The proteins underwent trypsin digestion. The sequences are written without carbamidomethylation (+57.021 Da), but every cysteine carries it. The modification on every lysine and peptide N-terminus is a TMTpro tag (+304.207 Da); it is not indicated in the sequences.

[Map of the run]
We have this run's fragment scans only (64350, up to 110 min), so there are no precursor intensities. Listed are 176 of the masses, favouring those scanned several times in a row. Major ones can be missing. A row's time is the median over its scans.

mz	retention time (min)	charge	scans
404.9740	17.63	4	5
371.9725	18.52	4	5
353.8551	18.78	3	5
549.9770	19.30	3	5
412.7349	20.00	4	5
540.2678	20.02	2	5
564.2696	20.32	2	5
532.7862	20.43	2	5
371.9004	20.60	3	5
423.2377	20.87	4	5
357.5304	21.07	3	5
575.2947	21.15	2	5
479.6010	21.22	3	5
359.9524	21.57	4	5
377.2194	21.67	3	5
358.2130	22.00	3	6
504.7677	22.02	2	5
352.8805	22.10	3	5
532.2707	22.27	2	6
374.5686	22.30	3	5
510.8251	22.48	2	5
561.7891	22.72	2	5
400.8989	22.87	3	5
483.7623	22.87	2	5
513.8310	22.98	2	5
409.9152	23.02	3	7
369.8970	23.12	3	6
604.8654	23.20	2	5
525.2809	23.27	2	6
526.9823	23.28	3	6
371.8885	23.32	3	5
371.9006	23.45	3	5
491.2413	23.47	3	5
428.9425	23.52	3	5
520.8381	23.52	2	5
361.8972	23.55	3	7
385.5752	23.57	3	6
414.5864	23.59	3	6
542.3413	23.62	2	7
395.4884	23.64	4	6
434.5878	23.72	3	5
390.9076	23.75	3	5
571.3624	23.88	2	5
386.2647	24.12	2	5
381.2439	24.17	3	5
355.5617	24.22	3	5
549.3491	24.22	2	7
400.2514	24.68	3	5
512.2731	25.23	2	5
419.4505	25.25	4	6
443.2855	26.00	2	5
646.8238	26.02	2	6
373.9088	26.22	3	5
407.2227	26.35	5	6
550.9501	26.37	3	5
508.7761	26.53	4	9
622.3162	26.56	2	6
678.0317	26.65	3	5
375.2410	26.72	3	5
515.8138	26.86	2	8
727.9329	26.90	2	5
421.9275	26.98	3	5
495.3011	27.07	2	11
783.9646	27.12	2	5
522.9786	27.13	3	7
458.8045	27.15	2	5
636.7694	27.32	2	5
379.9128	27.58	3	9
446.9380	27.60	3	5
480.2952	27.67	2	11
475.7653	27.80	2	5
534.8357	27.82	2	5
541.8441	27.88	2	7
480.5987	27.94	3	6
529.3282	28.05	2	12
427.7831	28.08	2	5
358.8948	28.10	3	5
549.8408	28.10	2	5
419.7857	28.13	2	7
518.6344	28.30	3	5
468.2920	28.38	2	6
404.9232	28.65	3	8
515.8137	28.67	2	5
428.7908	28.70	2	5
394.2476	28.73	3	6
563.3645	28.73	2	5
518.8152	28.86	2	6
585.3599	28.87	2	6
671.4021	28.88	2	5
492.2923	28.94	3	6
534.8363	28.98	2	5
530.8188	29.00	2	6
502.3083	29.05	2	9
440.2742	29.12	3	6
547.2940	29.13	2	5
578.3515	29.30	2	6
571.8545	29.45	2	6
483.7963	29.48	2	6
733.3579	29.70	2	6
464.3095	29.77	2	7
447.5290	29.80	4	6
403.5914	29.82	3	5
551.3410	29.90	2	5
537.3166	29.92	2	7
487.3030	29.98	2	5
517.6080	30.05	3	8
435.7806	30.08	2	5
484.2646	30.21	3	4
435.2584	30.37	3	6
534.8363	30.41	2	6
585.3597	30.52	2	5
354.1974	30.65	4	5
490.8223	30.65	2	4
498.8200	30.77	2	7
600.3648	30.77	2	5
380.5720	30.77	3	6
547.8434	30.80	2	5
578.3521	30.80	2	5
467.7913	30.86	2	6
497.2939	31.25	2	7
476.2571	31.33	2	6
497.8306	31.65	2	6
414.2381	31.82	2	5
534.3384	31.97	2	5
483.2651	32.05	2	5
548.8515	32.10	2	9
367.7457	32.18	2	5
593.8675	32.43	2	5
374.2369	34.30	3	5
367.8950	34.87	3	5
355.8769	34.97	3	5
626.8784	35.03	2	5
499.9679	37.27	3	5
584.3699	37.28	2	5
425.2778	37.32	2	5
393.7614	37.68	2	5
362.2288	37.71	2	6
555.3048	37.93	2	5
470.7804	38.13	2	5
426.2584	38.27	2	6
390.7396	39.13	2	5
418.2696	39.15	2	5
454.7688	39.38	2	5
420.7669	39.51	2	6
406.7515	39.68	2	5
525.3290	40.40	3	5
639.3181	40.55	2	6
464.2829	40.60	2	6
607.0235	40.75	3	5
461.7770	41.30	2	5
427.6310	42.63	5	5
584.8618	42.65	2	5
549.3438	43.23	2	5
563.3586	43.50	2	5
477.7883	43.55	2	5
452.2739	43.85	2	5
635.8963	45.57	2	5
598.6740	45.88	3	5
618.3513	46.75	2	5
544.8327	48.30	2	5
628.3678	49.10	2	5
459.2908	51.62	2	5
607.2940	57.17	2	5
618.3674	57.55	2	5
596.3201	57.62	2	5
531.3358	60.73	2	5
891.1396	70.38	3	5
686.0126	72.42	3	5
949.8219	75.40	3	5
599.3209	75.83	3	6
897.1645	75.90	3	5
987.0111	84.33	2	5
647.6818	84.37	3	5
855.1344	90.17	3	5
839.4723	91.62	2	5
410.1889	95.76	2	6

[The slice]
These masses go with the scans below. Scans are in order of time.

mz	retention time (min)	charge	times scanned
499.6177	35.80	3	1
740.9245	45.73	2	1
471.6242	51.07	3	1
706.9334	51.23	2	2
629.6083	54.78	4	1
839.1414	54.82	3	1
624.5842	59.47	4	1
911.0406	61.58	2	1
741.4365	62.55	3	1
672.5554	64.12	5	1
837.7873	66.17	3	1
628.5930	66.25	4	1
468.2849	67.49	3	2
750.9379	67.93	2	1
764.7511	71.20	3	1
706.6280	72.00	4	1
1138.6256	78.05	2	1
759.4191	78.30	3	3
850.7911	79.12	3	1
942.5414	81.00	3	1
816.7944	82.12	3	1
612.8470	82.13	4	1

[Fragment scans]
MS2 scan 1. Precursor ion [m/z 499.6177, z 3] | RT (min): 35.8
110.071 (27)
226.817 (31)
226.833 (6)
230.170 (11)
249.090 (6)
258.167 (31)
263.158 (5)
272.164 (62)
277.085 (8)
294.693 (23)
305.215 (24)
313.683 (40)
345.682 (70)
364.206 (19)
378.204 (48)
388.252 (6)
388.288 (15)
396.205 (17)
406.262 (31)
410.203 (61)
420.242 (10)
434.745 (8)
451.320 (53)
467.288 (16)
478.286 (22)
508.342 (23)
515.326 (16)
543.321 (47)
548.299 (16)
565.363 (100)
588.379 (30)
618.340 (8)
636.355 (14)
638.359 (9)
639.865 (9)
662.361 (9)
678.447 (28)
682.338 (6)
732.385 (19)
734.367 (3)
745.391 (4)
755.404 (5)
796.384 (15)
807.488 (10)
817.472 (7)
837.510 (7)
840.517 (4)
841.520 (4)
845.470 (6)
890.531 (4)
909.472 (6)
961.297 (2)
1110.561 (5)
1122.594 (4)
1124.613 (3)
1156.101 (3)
Leading candidate: THM[+15.9949]ELGGK [confident, 99%]
Annotated peaks: imm H 110.071, internal M[+15.9949]E-CO 249.090, b2-H2O++ 263.158, b2++ 272.164, internal M[+15.9949]E 277.085, cleaved tag 305.215, b3++ 345.682, b1 406.262, b4++ 410.203, y1 451.320, parent-CH4SO+++ 478.286, y2 508.342, a2 515.326, b2 543.321, y3 565.363, a3 662.361, y4 678.447, b4-CH4SO 755.404, y5 807.488, y6-CH4SO 890.531

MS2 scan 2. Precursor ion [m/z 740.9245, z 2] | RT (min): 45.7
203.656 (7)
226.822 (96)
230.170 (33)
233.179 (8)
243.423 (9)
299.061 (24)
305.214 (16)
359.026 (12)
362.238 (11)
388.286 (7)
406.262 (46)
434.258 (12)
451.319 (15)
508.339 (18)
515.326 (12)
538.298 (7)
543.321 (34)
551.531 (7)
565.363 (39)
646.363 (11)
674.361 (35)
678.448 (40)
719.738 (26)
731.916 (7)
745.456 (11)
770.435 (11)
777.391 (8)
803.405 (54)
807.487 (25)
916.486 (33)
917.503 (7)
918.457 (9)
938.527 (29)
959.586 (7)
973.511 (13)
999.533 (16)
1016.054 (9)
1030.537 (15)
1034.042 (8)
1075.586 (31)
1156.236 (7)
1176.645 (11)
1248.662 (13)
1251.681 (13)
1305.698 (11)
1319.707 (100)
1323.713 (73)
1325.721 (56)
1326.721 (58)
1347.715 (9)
Against scan 1, the neutral mass is about 16.00 Da lighter. The peaks in common include that scan's b1, b2, y1, y2, y3, y4 and y5.
Leading candidate: THMELGGK [confident, 99%]
Annotated peaks: cleaved tag 305.214, b1 406.262, y1 451.319, y2 508.339, a2 515.326, y7++ 538.298, b2 543.321, y3 565.363, a3 646.363, b3 674.361, y4 678.448, parent-H2O++ 731.916, b4 803.405, y5 807.487, b5 916.486, y6 938.527, b6 973.511, b7 1030.537, y7 1075.586

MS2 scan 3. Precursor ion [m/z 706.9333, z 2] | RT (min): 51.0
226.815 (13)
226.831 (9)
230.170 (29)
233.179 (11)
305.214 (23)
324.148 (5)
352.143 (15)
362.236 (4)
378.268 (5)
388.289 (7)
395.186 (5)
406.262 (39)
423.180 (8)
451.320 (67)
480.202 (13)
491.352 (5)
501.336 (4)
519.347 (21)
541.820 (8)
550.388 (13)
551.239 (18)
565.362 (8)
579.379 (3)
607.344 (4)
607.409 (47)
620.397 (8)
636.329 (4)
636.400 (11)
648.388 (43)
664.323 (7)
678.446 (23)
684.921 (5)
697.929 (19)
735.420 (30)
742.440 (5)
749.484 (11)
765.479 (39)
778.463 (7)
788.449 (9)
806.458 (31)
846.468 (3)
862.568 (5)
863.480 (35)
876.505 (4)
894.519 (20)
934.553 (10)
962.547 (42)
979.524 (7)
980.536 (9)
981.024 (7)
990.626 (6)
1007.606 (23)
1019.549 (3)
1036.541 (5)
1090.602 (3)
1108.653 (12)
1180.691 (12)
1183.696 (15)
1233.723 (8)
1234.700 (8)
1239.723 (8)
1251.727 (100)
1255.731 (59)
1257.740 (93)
Leading candidate: TLESAGVK [confident, 99%]
Annotated peaks: cleaved tag 305.214, a1 378.268, b1 406.262, y1 451.320, a2 491.352, b2-H2O 501.336, b2 519.347, y2 550.388, y3 607.409, a3 620.397, b3 648.388, y4 678.446, parent-H2O++ 697.929, b4 735.420, y5 765.479, a5 778.463, b5-H2O 788.449, b5 806.458, b6 863.480, y6-H2O 876.505, y6 894.519, a7 934.553, b7 962.547, y7 1007.606

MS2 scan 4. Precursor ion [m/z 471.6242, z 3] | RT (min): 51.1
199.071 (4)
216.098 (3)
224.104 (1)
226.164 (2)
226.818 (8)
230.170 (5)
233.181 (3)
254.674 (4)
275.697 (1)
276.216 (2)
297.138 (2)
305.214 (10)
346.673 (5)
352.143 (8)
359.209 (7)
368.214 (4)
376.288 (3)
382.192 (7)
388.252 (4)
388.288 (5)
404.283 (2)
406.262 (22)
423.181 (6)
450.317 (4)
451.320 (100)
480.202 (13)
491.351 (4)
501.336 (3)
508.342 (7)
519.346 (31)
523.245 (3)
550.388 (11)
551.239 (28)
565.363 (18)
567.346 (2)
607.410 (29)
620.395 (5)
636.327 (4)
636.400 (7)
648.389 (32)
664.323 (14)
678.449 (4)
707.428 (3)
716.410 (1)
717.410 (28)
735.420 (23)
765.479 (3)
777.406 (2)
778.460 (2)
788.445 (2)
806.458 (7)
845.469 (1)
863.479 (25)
The same neutral mass as scan 3, at another charge and at about the same time. The peaks in common include that scan's b4, b5, b6, y1, y2, y3, y4 and y5.
Leading candidate: TLESAGVK [confident, 99%]
Annotated peaks: internal SAG 216.098, y1++ 226.164, y2++ 275.697, cleaved tag 305.214, b1 406.262, y1 451.320, a2 491.351, b2-H2O 501.336, b2 519.346, y2 550.388, y3 607.410, a3 620.395, b3 648.389, y4 678.449, a4 707.428, b4-H2O 717.410, b4 735.420, y5 765.479, a5 778.460, b5-H2O 788.445, b5 806.458, b6-H2O 845.469, b6 863.479

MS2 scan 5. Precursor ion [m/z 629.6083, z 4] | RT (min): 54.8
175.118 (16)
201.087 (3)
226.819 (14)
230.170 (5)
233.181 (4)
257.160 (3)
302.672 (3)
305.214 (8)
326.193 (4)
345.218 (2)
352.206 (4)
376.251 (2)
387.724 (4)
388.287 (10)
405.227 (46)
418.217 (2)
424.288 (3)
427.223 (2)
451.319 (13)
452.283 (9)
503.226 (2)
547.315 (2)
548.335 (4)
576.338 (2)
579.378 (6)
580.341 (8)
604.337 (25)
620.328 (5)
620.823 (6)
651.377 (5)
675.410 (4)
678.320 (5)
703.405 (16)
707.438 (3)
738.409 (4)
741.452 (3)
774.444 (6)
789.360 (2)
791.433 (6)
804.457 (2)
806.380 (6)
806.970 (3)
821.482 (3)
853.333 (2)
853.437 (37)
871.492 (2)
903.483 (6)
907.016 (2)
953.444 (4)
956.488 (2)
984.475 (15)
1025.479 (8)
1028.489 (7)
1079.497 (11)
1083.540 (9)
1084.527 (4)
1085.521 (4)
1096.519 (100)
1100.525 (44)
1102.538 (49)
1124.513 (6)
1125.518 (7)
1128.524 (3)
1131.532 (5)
Leading candidate: ANGGVAEMDKINQQK [confident, 99%]
Annotated peaks: cleaved tag 305.214, b1 376.251, y1 451.319, b3 547.315, a4 576.338, y2 579.378, b4 604.337, a5 675.410, b5 703.405, y3 707.438, y7++ 741.452, b6 774.444, b10++ 791.433, y4-NH3 804.457, y8++ 806.970, y4 821.482, y9++ 871.492, b7 903.483, y10++ 907.016, b9-H2O 1131.532
Probably co-isolated: FQASDMVR/2 at m/z 629.33, with y1 175.118, y3 405.227, b2 580.341, b3 651.377, y6 678.320, b4 738.409, y7 806.380, b5 853.437, b6 984.475, b7 1083.540

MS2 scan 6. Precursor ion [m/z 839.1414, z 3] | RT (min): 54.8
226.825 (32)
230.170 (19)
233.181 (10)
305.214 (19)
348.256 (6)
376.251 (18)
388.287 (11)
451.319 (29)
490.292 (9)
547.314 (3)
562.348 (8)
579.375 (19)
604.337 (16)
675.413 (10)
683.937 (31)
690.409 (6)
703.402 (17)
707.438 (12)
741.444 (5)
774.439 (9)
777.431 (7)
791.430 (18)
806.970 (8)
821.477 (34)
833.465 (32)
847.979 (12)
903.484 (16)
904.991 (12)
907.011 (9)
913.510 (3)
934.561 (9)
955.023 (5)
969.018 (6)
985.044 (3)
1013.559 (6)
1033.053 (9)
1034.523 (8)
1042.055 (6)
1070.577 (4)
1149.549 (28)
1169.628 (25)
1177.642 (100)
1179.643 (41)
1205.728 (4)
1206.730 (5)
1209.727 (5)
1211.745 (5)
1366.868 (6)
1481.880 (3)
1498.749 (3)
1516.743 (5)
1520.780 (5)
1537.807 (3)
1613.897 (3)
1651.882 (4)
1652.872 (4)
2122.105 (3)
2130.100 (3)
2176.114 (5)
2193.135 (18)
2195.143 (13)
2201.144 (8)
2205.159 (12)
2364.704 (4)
The same neutral mass as scan 5, in a different charge state and at about the same time. Shared peaks include scan 5's b10++, y1, y2, y3, y4, y7++, y8++ and y10++.
Leading candidate: ANGGVAEMDKINQQK [confident, 99%]
Annotated peaks: cleaved tag 305.214, a1 348.256, b1 376.251, y1 451.319, b2 490.292, b3 547.314, y2-NH3 562.348, y2 579.375, b4 604.337, y6-NH3++ 675.413, y6++ 683.937, y3-NH3 690.409, b5 703.402, y3 707.438, y7++ 741.444, b6 774.439, b10++ 791.430, y8++ 806.970, y4 821.477, parent-NH3+++ 833.465, b11++ 847.979, b7 903.484, b12++ 904.991, y10++ 907.011, y5 934.561, b13++ 969.018, y12++ 985.044, y13++ 1013.559, b14++ 1033.053, b8 1034.523, y14++ 1070.577, b9 1149.549, y6 1366.868, y7 1481.880

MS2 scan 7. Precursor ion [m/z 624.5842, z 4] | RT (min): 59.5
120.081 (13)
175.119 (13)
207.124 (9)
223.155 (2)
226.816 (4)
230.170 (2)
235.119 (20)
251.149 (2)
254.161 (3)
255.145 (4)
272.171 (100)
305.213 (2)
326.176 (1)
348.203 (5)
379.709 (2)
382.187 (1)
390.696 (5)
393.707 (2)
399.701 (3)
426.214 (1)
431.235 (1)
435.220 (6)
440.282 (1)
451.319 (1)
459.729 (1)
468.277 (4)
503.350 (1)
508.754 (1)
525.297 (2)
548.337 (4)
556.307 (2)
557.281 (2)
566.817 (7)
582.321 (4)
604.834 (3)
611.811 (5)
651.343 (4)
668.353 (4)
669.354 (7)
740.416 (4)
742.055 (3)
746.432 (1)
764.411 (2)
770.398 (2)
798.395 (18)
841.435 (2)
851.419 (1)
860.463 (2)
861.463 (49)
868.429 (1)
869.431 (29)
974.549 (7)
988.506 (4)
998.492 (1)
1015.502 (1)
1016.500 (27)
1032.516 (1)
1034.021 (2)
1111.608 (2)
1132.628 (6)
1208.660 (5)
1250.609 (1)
Leading candidate: YGGSEAFPHIPTDKDPR [confident, 99%]
Annotated peaks: imm F 120.081, y1 175.119, internal PH-CO 207.124, internal HI-CO 223.155, internal PH 235.119, internal HI 251.149, y2-H2O 254.161, y2-NH3 255.145, y2 272.171, cleaved tag 305.213, internal PHI 348.203, internal FPH 382.187, a1 440.282, b1 468.277, b2 525.297, internal DK 548.337, y7++ 566.817, b3 582.321, b4-H2O 651.343, b4 669.354, y10++ 740.416, b15+++ 742.055, internal PTDK 746.432, internal TDKD 764.411, a5 770.398, b5 798.395, a6 841.435, b6-H2O 851.419, internal PTDKD 861.463, b6 869.431, a7 988.506, b7-H2O 998.492, b7 1016.500, y7 1132.628, b9 1250.609

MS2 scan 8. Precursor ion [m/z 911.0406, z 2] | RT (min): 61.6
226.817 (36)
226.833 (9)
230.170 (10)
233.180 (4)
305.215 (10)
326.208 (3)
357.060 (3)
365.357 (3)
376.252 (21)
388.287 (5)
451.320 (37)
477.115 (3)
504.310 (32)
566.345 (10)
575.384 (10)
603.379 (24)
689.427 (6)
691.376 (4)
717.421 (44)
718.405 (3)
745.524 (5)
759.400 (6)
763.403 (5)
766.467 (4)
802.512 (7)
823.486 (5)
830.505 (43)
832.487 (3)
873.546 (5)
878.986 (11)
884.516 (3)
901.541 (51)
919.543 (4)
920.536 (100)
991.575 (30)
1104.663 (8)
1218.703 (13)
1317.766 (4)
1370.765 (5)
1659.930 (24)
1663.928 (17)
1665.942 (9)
Leading candidate: AQVNIAPGSLDK [confident, 99%]
Annotated peaks: cleaved tag 305.215, b1 376.252, y1 451.320, b2 504.310, y2 566.345, a3 575.384, b3 603.379, a4 689.427, b4 717.421, y4 766.467, a5 802.512, y5 823.486, b5 830.505, a6 873.546, b6-NH3 884.516, b6 901.541, y6 920.536, y7 991.575, y8 1104.663, y9 1218.703, y10 1317.766, b11 1370.765

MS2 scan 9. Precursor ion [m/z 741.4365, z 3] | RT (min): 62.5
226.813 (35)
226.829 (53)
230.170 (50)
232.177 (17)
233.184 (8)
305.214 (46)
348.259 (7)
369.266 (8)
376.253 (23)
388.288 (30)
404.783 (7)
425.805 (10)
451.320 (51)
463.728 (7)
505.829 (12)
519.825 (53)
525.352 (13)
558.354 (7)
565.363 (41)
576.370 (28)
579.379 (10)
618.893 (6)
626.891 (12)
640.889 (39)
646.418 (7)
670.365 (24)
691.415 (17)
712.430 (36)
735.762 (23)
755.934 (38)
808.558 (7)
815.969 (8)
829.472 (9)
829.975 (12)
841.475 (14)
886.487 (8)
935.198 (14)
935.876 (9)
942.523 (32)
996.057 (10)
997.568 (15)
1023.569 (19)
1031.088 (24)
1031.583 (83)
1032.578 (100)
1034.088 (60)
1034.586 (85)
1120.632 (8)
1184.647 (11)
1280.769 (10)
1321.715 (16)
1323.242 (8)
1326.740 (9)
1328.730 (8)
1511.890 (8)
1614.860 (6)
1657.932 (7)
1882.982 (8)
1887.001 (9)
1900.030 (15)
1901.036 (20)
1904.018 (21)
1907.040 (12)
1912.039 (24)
Leading candidate: AKTELETEFNK [confident, 99%]
Annotated peaks: cleaved tag 305.214, a1 348.259, b1 376.253, b2++ 404.783, y1 451.320, b4++ 519.825, y2 565.363, b5++ 576.370, b6++ 640.889, b7++ 691.415, y3 712.430, parent-NH3+++ 735.762, b8++ 755.934, b2 808.558, b9++ 829.472, b9++ 13C 829.975, y4 841.475, b10++ 886.487, y5 942.523, y7 1184.647, b6 1280.769, b9 1657.932

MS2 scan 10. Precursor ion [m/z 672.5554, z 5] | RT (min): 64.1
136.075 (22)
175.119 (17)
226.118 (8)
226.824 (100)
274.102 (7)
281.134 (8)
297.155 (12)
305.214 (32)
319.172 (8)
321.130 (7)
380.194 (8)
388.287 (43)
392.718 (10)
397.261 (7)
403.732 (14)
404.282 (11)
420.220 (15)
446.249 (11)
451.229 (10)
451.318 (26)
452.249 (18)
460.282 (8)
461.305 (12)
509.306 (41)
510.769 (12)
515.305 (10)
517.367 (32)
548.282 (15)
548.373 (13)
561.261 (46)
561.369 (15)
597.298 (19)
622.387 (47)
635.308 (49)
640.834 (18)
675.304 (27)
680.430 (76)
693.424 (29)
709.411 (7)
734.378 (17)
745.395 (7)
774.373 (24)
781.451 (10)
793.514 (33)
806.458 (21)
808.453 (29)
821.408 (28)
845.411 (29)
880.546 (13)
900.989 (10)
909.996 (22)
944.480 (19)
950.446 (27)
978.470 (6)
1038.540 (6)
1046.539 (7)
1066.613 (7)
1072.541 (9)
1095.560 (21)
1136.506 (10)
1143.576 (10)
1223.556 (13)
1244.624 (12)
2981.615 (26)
Leading candidate: GFIADTEGYQKPAGATAQVAVNPSSDR [confident, 99%]
Annotated peaks: imm Y 136.075, y1 175.119, internal PAG 226.118, y5++ 281.134, internal PAGA 297.155, cleaved tag 305.214, b2 509.306, y24^5 548.282, y5 561.261, b3 622.387, y6 675.304, b4 693.424, y7 774.373, internal GYQK 781.451, b5 808.453, y8 845.411, b11-H2O++ 900.989, b11++ 909.996, y9 944.480, b7 1038.540, y10 1072.541, b8 1095.560, y11 1143.576, y12 1244.624

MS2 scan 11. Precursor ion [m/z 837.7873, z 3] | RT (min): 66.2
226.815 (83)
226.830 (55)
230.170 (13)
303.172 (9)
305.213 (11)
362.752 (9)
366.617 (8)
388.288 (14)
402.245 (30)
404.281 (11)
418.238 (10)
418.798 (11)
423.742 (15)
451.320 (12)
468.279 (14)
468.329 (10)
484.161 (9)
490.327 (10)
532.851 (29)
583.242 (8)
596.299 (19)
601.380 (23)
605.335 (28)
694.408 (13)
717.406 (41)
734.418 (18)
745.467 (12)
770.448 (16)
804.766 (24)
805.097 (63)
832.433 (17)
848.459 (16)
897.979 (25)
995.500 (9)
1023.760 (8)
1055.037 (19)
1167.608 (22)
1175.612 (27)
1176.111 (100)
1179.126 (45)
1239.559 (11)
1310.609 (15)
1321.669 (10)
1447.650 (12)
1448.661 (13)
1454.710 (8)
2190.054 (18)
Leading candidate: VKVEHADEYDLWGSRV [confident, 99%]
Annotated peaks: cleaved tag 305.213, b1 404.281, y4 418.238, b2++ 418.798, b3++ 468.329, b4++ 532.851, b5++ 601.380, b7++ 694.408, y6 717.406, y7 832.433, b10++ 897.979, y8 995.500, y10 1239.559, y11 1310.609, y12 1447.650, y12 13C 1448.661

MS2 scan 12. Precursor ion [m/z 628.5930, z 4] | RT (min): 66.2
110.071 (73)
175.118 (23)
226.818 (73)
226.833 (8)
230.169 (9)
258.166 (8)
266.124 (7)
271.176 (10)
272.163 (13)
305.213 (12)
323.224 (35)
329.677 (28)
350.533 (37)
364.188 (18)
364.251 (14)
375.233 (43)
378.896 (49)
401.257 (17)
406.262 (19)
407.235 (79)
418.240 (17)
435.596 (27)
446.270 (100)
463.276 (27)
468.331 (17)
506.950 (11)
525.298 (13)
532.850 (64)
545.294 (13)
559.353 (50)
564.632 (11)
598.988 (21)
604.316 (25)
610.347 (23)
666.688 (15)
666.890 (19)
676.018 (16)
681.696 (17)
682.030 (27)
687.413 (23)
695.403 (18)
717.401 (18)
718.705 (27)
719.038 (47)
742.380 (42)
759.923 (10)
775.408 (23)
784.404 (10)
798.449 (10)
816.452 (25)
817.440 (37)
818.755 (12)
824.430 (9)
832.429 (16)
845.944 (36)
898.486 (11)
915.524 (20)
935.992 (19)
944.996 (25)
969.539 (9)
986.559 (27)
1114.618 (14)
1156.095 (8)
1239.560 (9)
The same neutral mass as scan 11, in a different charge state and at about the same time. The peaks in common include scan 11's b3++, b4++, y4, y6, y7 and y10.
Leading candidate: VKVEHADEYDLWGSRV [confident, 99%]
Annotated peaks: imm H 110.071, cleaved tag 305.213, b5+++ 401.257, y4 418.240, b7+++ 463.276, b3++ 468.331, b4++ 532.850, b10+++ 598.988, y5 604.316, y6 717.401, y7 832.429, y10 1239.560

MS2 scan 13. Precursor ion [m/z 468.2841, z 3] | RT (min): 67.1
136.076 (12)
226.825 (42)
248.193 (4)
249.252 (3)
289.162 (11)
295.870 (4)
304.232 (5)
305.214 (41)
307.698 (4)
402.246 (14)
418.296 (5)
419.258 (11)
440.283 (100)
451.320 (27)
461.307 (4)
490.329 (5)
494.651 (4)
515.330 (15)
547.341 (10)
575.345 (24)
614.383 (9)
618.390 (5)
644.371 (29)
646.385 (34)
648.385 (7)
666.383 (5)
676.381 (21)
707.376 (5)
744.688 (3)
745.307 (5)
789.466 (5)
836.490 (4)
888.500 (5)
Leading candidate: NVGAIEIIGGR [confident, 99%]
Annotated peaks: y3 289.162, cleaved tag 305.214, y4 402.246, b1 419.258, a2 490.329, y5 515.330, b3 575.345, a4 618.390, y6 644.371, b4 646.385

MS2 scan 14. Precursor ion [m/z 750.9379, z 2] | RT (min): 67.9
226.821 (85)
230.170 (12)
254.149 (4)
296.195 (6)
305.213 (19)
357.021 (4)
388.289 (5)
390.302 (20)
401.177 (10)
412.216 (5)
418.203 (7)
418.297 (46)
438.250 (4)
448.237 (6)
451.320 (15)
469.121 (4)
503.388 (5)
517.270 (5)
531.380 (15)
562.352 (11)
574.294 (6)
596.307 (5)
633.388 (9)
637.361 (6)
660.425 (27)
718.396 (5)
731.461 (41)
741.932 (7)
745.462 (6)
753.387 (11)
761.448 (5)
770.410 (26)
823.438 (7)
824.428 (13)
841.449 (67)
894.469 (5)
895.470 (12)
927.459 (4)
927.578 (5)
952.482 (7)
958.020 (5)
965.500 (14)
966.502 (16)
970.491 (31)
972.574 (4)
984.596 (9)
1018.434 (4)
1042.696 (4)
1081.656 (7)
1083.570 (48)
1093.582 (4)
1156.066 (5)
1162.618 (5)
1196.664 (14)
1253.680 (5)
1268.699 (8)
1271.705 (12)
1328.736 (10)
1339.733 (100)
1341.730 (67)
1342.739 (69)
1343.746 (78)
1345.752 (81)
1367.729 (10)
Leading candidate: LLEAPVGVGGER [confident, 99%]
Annotated peaks: internal PVG 254.149, cleaved tag 305.213, a1 390.302, y4-NH3 401.177, y4 418.203, b1 418.297, a2 503.388, y5 517.270, b2 531.380, y6 574.294, b3 660.425, b4 731.461, parent-H2O++ 741.932, y8-NH3 753.387, y8 770.410, y9-H2O 823.438, y9-NH3 824.428, y9 841.449, b6 927.578, y10-H2O 952.482, y10 970.491, b7 984.596, y11 1083.570

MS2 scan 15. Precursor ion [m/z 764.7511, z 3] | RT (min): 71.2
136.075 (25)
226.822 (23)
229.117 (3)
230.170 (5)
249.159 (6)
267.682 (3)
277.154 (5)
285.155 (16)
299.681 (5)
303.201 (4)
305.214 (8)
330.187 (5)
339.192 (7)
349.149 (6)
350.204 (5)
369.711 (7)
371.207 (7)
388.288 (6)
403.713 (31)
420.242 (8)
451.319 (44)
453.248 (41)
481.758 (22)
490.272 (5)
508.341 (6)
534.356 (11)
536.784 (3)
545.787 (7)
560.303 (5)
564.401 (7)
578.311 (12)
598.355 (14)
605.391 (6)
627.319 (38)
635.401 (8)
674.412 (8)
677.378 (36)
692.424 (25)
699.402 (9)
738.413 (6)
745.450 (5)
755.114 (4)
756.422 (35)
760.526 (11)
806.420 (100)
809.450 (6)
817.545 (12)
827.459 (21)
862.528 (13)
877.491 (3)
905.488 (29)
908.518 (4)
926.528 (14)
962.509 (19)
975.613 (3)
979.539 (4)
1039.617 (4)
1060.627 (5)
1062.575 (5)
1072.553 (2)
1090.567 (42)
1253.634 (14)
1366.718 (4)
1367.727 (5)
Leading candidate: DGTVEVGQYIVAGTM[+15.9949]K [confident, 99%]
Annotated peaks: imm Y 136.075, internal VE 229.117, internal YI-CO 249.159, y2-CH4SO++ 267.682, internal YI 277.154, internal VGQ 285.155, y2++ 299.681, cleaved tag 305.214, internal GQY 349.149, y3++ 350.204, y4-H2O++ 369.711, b1 420.242, y1 451.319, y2-CH4SO 534.356, b3-H2O 560.303, b3 578.311, y2 598.355, y3-CH4SO 635.401, b4 677.378, y4-CH4SO 692.424, y3 699.402, y4-H2O 738.413, y4 756.422, b5 806.420, y5-H2O 809.450, y5 827.459, y6-CH4SO 862.528, a6 877.491, b6 905.488, y6-H2O 908.518, y6 926.528, b7 962.509, y7-CH4SO 975.613, y7 1039.617, a8 1062.575, b8-H2O 1072.553, b8 1090.567, b9 1253.634, b10 1366.718, b10 13C 1367.727

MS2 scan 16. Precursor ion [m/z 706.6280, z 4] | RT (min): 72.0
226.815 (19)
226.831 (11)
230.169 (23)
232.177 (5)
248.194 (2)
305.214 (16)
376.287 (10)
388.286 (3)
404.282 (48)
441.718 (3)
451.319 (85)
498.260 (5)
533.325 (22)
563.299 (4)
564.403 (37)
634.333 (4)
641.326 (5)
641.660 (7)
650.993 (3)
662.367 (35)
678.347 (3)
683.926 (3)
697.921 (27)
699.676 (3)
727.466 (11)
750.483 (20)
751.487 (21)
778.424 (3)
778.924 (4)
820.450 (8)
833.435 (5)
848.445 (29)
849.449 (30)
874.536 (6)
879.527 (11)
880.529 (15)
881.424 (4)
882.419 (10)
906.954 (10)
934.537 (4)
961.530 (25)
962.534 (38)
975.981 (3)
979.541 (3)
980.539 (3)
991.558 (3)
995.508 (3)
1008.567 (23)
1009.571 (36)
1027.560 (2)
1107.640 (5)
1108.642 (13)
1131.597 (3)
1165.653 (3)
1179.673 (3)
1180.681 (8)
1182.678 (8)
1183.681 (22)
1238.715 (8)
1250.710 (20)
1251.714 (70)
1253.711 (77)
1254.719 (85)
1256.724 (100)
Leading candidate: EEAAQQVAHSLTGEGHFYIK [confident, 99%]
Annotated peaks: cleaved tag 305.214, y1 451.319, b2 563.299, y2 564.403, b3 634.333, b10++ 678.347, b17+++ 699.676, y3 727.466, y11++ 778.424, y11++ 13C 778.924, b5 833.435, y4 874.536, b15++ 906.954, b8 1131.597

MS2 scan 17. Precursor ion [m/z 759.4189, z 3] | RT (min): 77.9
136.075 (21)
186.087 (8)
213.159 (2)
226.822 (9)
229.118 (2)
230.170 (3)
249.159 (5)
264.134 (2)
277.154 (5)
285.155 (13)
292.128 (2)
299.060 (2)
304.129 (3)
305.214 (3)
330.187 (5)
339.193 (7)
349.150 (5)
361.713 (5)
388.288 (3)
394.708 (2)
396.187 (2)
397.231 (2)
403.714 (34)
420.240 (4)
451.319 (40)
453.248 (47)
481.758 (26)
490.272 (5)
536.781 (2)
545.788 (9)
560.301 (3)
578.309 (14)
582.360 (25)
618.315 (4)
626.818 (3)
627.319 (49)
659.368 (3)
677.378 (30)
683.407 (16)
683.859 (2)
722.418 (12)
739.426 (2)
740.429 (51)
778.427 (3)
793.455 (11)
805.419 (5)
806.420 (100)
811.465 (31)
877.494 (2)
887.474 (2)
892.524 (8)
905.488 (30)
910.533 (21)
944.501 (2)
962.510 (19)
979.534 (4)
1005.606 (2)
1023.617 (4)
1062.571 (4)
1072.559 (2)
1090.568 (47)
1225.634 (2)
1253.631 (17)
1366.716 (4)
Compared with scan 15, this peptide measures about 16.00 Da lighter. The peaks in common include that scan's b4, b5, b6, b7, b8, b9, b10 and y1. Moved by the same mass: that scan's y2 to 582.360, y3 to 683.407, y4 to 740.429, y5 to 811.465, y6 to 910.533.
Leading candidate: DGTVEVGQYIVAGTMK [confident, 99%]
Annotated peaks: imm Y 136.075, internal GQ 186.087, internal IV 213.159, internal VE 229.118, internal YI-CO 249.159, internal QY-CO 264.134, internal YI 277.154, internal VGQ 285.155, internal QY 292.128, cleaved tag 305.214, internal GQY 349.150, y4-H2O++ 361.713, y5-H2O++ 397.231, b1 420.240, y1 451.319, b3-H2O 560.301, b3 578.309, y2 582.360, b4-H2O 659.368, b4 677.378, y3 683.407, y4-H2O 722.418, y4 740.429, a5 778.427, y5-H2O 793.455, b5 806.420, y5 811.465, a6 877.494, b6-H2O 887.474, y6-H2O 892.524, b6 905.488, y6 910.533, b7-H2O 944.501, b7 962.510, y7-H2O 1005.606, y7 1023.617, a8 1062.571, b8-H2O 1072.559, b8 1090.568, a9 1225.634, b9 1253.631, b10 1366.716

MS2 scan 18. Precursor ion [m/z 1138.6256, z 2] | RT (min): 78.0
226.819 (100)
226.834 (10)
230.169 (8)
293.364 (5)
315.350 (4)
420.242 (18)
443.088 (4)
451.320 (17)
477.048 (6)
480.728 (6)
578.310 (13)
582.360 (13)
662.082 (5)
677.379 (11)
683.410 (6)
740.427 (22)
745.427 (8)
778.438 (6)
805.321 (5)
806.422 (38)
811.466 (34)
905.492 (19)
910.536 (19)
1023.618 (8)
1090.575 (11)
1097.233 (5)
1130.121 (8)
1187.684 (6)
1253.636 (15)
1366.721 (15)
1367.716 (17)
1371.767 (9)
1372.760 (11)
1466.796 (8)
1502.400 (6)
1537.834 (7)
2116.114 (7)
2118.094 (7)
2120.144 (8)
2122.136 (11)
The same neutral mass as scan 17, at another charge and at about the same time. Recurring here: that scan's b10, y1, y2, y3, y4, y5, y6 and y7.
Leading candidate: DGTVEVGQYIVAGTMK [confident, 99%]
Annotated peaks: b1 420.242, y1 451.320, b3 578.310, y2 582.360, b4 677.379, y3 683.410, y4 740.427, b5 806.422, y5 811.466, b6 905.492, y6 910.536, y7 1023.618, b8 1090.575, parent-NH3++ 1130.121, b9 1253.636, b10 1366.721, b10 13C 1367.716, y10 1371.767, y10 13C 1372.760

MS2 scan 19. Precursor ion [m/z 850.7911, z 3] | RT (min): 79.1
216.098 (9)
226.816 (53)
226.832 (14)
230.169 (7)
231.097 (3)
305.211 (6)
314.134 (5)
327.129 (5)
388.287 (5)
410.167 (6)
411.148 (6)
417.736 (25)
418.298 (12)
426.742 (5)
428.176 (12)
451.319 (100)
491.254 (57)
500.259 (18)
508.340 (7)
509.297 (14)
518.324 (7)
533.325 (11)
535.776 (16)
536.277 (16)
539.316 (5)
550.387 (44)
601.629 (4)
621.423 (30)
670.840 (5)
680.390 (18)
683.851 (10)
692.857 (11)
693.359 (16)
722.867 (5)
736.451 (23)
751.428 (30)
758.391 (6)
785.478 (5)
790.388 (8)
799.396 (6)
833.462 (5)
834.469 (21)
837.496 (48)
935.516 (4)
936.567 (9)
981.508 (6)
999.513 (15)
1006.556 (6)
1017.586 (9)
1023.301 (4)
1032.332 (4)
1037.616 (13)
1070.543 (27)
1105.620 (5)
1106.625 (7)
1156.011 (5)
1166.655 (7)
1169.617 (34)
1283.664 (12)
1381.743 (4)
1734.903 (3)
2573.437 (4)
Leading candidate: IDFATM[+15.9949]AVNTETVTDAVK [confident, 99%]
Annotated peaks: internal NT 216.098, internal TE 231.097, cleaved tag 305.211, b1 418.298, y1 451.319, b2 533.325, y2 550.387, y3 621.423, b3 680.390, y4 736.451, b4 751.428, b5-H2O 834.469, y5 837.496, b6-CH4SO 935.516, y6 936.567, b6-H2O 981.508, b6 999.513, b7-CH4SO 1006.556, y7 1037.616, b7 1070.543, b8-CH4SO 1105.620, b8-CH4SO 13C 1106.625, y8 1166.655, b8 1169.617, b9 1283.664, y10 1381.743

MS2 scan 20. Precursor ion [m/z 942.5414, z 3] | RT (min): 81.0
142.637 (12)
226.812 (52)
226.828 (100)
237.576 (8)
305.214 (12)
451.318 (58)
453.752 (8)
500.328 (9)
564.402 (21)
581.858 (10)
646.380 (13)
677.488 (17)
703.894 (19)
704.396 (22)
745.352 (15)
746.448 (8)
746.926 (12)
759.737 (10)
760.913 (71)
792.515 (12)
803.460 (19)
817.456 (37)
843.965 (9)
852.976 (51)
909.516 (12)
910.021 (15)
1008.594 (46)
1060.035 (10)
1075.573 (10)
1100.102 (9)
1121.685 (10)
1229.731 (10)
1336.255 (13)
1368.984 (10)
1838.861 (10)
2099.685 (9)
Leading candidate: YKVYEDNIAISEDLIK [confident, 99%]
Annotated peaks: cleaved tag 305.214, y1 451.318, b3++ 500.328, y2 564.402, b4++ 581.858, b5++ 646.380, y3 677.488, b6++ 703.894, b6++ 13C 704.396, b7++ 760.913, y4 792.515, b8++ 817.456, b9-H2O++ 843.965, b9++ 852.976, b10++ 909.516, b10++ 13C 910.021, y6 1008.594

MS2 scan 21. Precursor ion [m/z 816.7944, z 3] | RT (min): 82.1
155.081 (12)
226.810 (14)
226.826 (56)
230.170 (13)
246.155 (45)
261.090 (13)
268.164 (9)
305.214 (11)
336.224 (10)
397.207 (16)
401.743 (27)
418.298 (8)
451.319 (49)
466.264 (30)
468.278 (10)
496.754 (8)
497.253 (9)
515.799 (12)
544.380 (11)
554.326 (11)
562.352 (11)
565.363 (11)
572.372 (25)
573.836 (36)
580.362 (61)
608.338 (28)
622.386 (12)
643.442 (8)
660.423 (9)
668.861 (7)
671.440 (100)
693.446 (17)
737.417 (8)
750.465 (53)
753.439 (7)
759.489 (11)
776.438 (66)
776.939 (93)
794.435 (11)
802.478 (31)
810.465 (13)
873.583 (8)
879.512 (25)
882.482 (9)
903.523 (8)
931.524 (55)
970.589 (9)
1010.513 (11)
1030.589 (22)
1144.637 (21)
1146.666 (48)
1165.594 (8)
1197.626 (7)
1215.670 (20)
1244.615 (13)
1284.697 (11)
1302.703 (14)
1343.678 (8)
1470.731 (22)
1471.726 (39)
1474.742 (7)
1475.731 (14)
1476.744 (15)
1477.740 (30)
Leading candidate: GPLVMEVNASPGLEGIEK [confident, 99%]
Annotated peaks: internal PG 155.081, internal ME 261.090, internal PGL 268.164, cleaved tag 305.214, internal PGLE 397.207, y1 451.319, a3 544.380, y2-H2O 562.352, b3 572.372, y8++ 573.836, y2 580.362, a4 643.442, b4 671.440, y3 693.446, y4 750.465, b5 802.478, y5 879.512, a6 903.523, b6 931.524, b7 1030.589, b8 1144.637, y8 1146.666, b9 1215.670, b10-H2O 1284.697, b10 1302.703

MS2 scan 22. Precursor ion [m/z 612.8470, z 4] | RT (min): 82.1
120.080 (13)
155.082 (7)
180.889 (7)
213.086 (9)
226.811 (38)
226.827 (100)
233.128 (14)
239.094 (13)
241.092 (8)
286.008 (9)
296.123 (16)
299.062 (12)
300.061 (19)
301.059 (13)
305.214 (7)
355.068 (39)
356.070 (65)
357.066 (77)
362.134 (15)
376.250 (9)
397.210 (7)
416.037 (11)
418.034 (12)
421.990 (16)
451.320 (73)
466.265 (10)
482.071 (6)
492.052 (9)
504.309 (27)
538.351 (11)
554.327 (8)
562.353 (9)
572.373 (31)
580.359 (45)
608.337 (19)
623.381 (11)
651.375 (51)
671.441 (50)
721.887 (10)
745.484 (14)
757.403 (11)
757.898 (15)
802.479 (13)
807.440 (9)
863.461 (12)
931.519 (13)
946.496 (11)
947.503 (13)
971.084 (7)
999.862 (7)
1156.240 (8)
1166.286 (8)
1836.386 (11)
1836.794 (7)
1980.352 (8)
Same neutral mass as scan 21, in a different charge state and at about the same time. The peaks in common include that scan's b3, b4, b5, b6, y1 and y2.
Leading candidate: GPLVMEVNASPGLEGIEK [probable, 90%]
Annotated peaks: cleaved tag 305.214, internal PGLE 397.210, y1 451.320, y2-H2O 562.353, b3 572.373, y2 580.359, parent-H2O++++ 608.337, b4 671.441, b5 802.479, b6 931.519

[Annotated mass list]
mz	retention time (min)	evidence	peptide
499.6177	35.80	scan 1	THM[+15.9949]ELGGK
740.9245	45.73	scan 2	THMELGGK
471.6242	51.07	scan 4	TLESAGVK
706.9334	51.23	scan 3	TLESAGVK
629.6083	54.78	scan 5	ANGGVAEMDKINQQK
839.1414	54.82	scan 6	ANGGVAEMDKINQQK
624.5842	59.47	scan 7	YGGSEAFPHIPTDKDPR
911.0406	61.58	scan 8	AQVNIAPGSLDK
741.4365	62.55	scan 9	AKTELETEFNK
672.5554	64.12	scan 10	GFIADTEGYQKPAGATAQVAVNPSSDR
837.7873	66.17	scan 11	VKVEHADEYDLWGSRV
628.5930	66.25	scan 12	VKVEHADEYDLWGSRV
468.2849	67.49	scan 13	NVGAIEIIGGR
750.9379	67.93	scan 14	LLEAPVGVGGER
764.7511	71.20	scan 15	DGTVEVGQYIVAGTM[+15.9949]K
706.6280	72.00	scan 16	EEAAQQVAHSLTGEGHFYIK
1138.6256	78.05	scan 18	DGTVEVGQYIVAGTMK
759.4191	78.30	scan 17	DGTVEVGQYIVAGTMK
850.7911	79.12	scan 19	IDFATM[+15.9949]AVNTETVTDAVK
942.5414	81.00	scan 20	YKVYEDNIAISEDLIK
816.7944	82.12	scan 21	GPLVMEVNASPGLEGIEK
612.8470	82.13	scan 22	GPLVMEVNASPGLEGIEK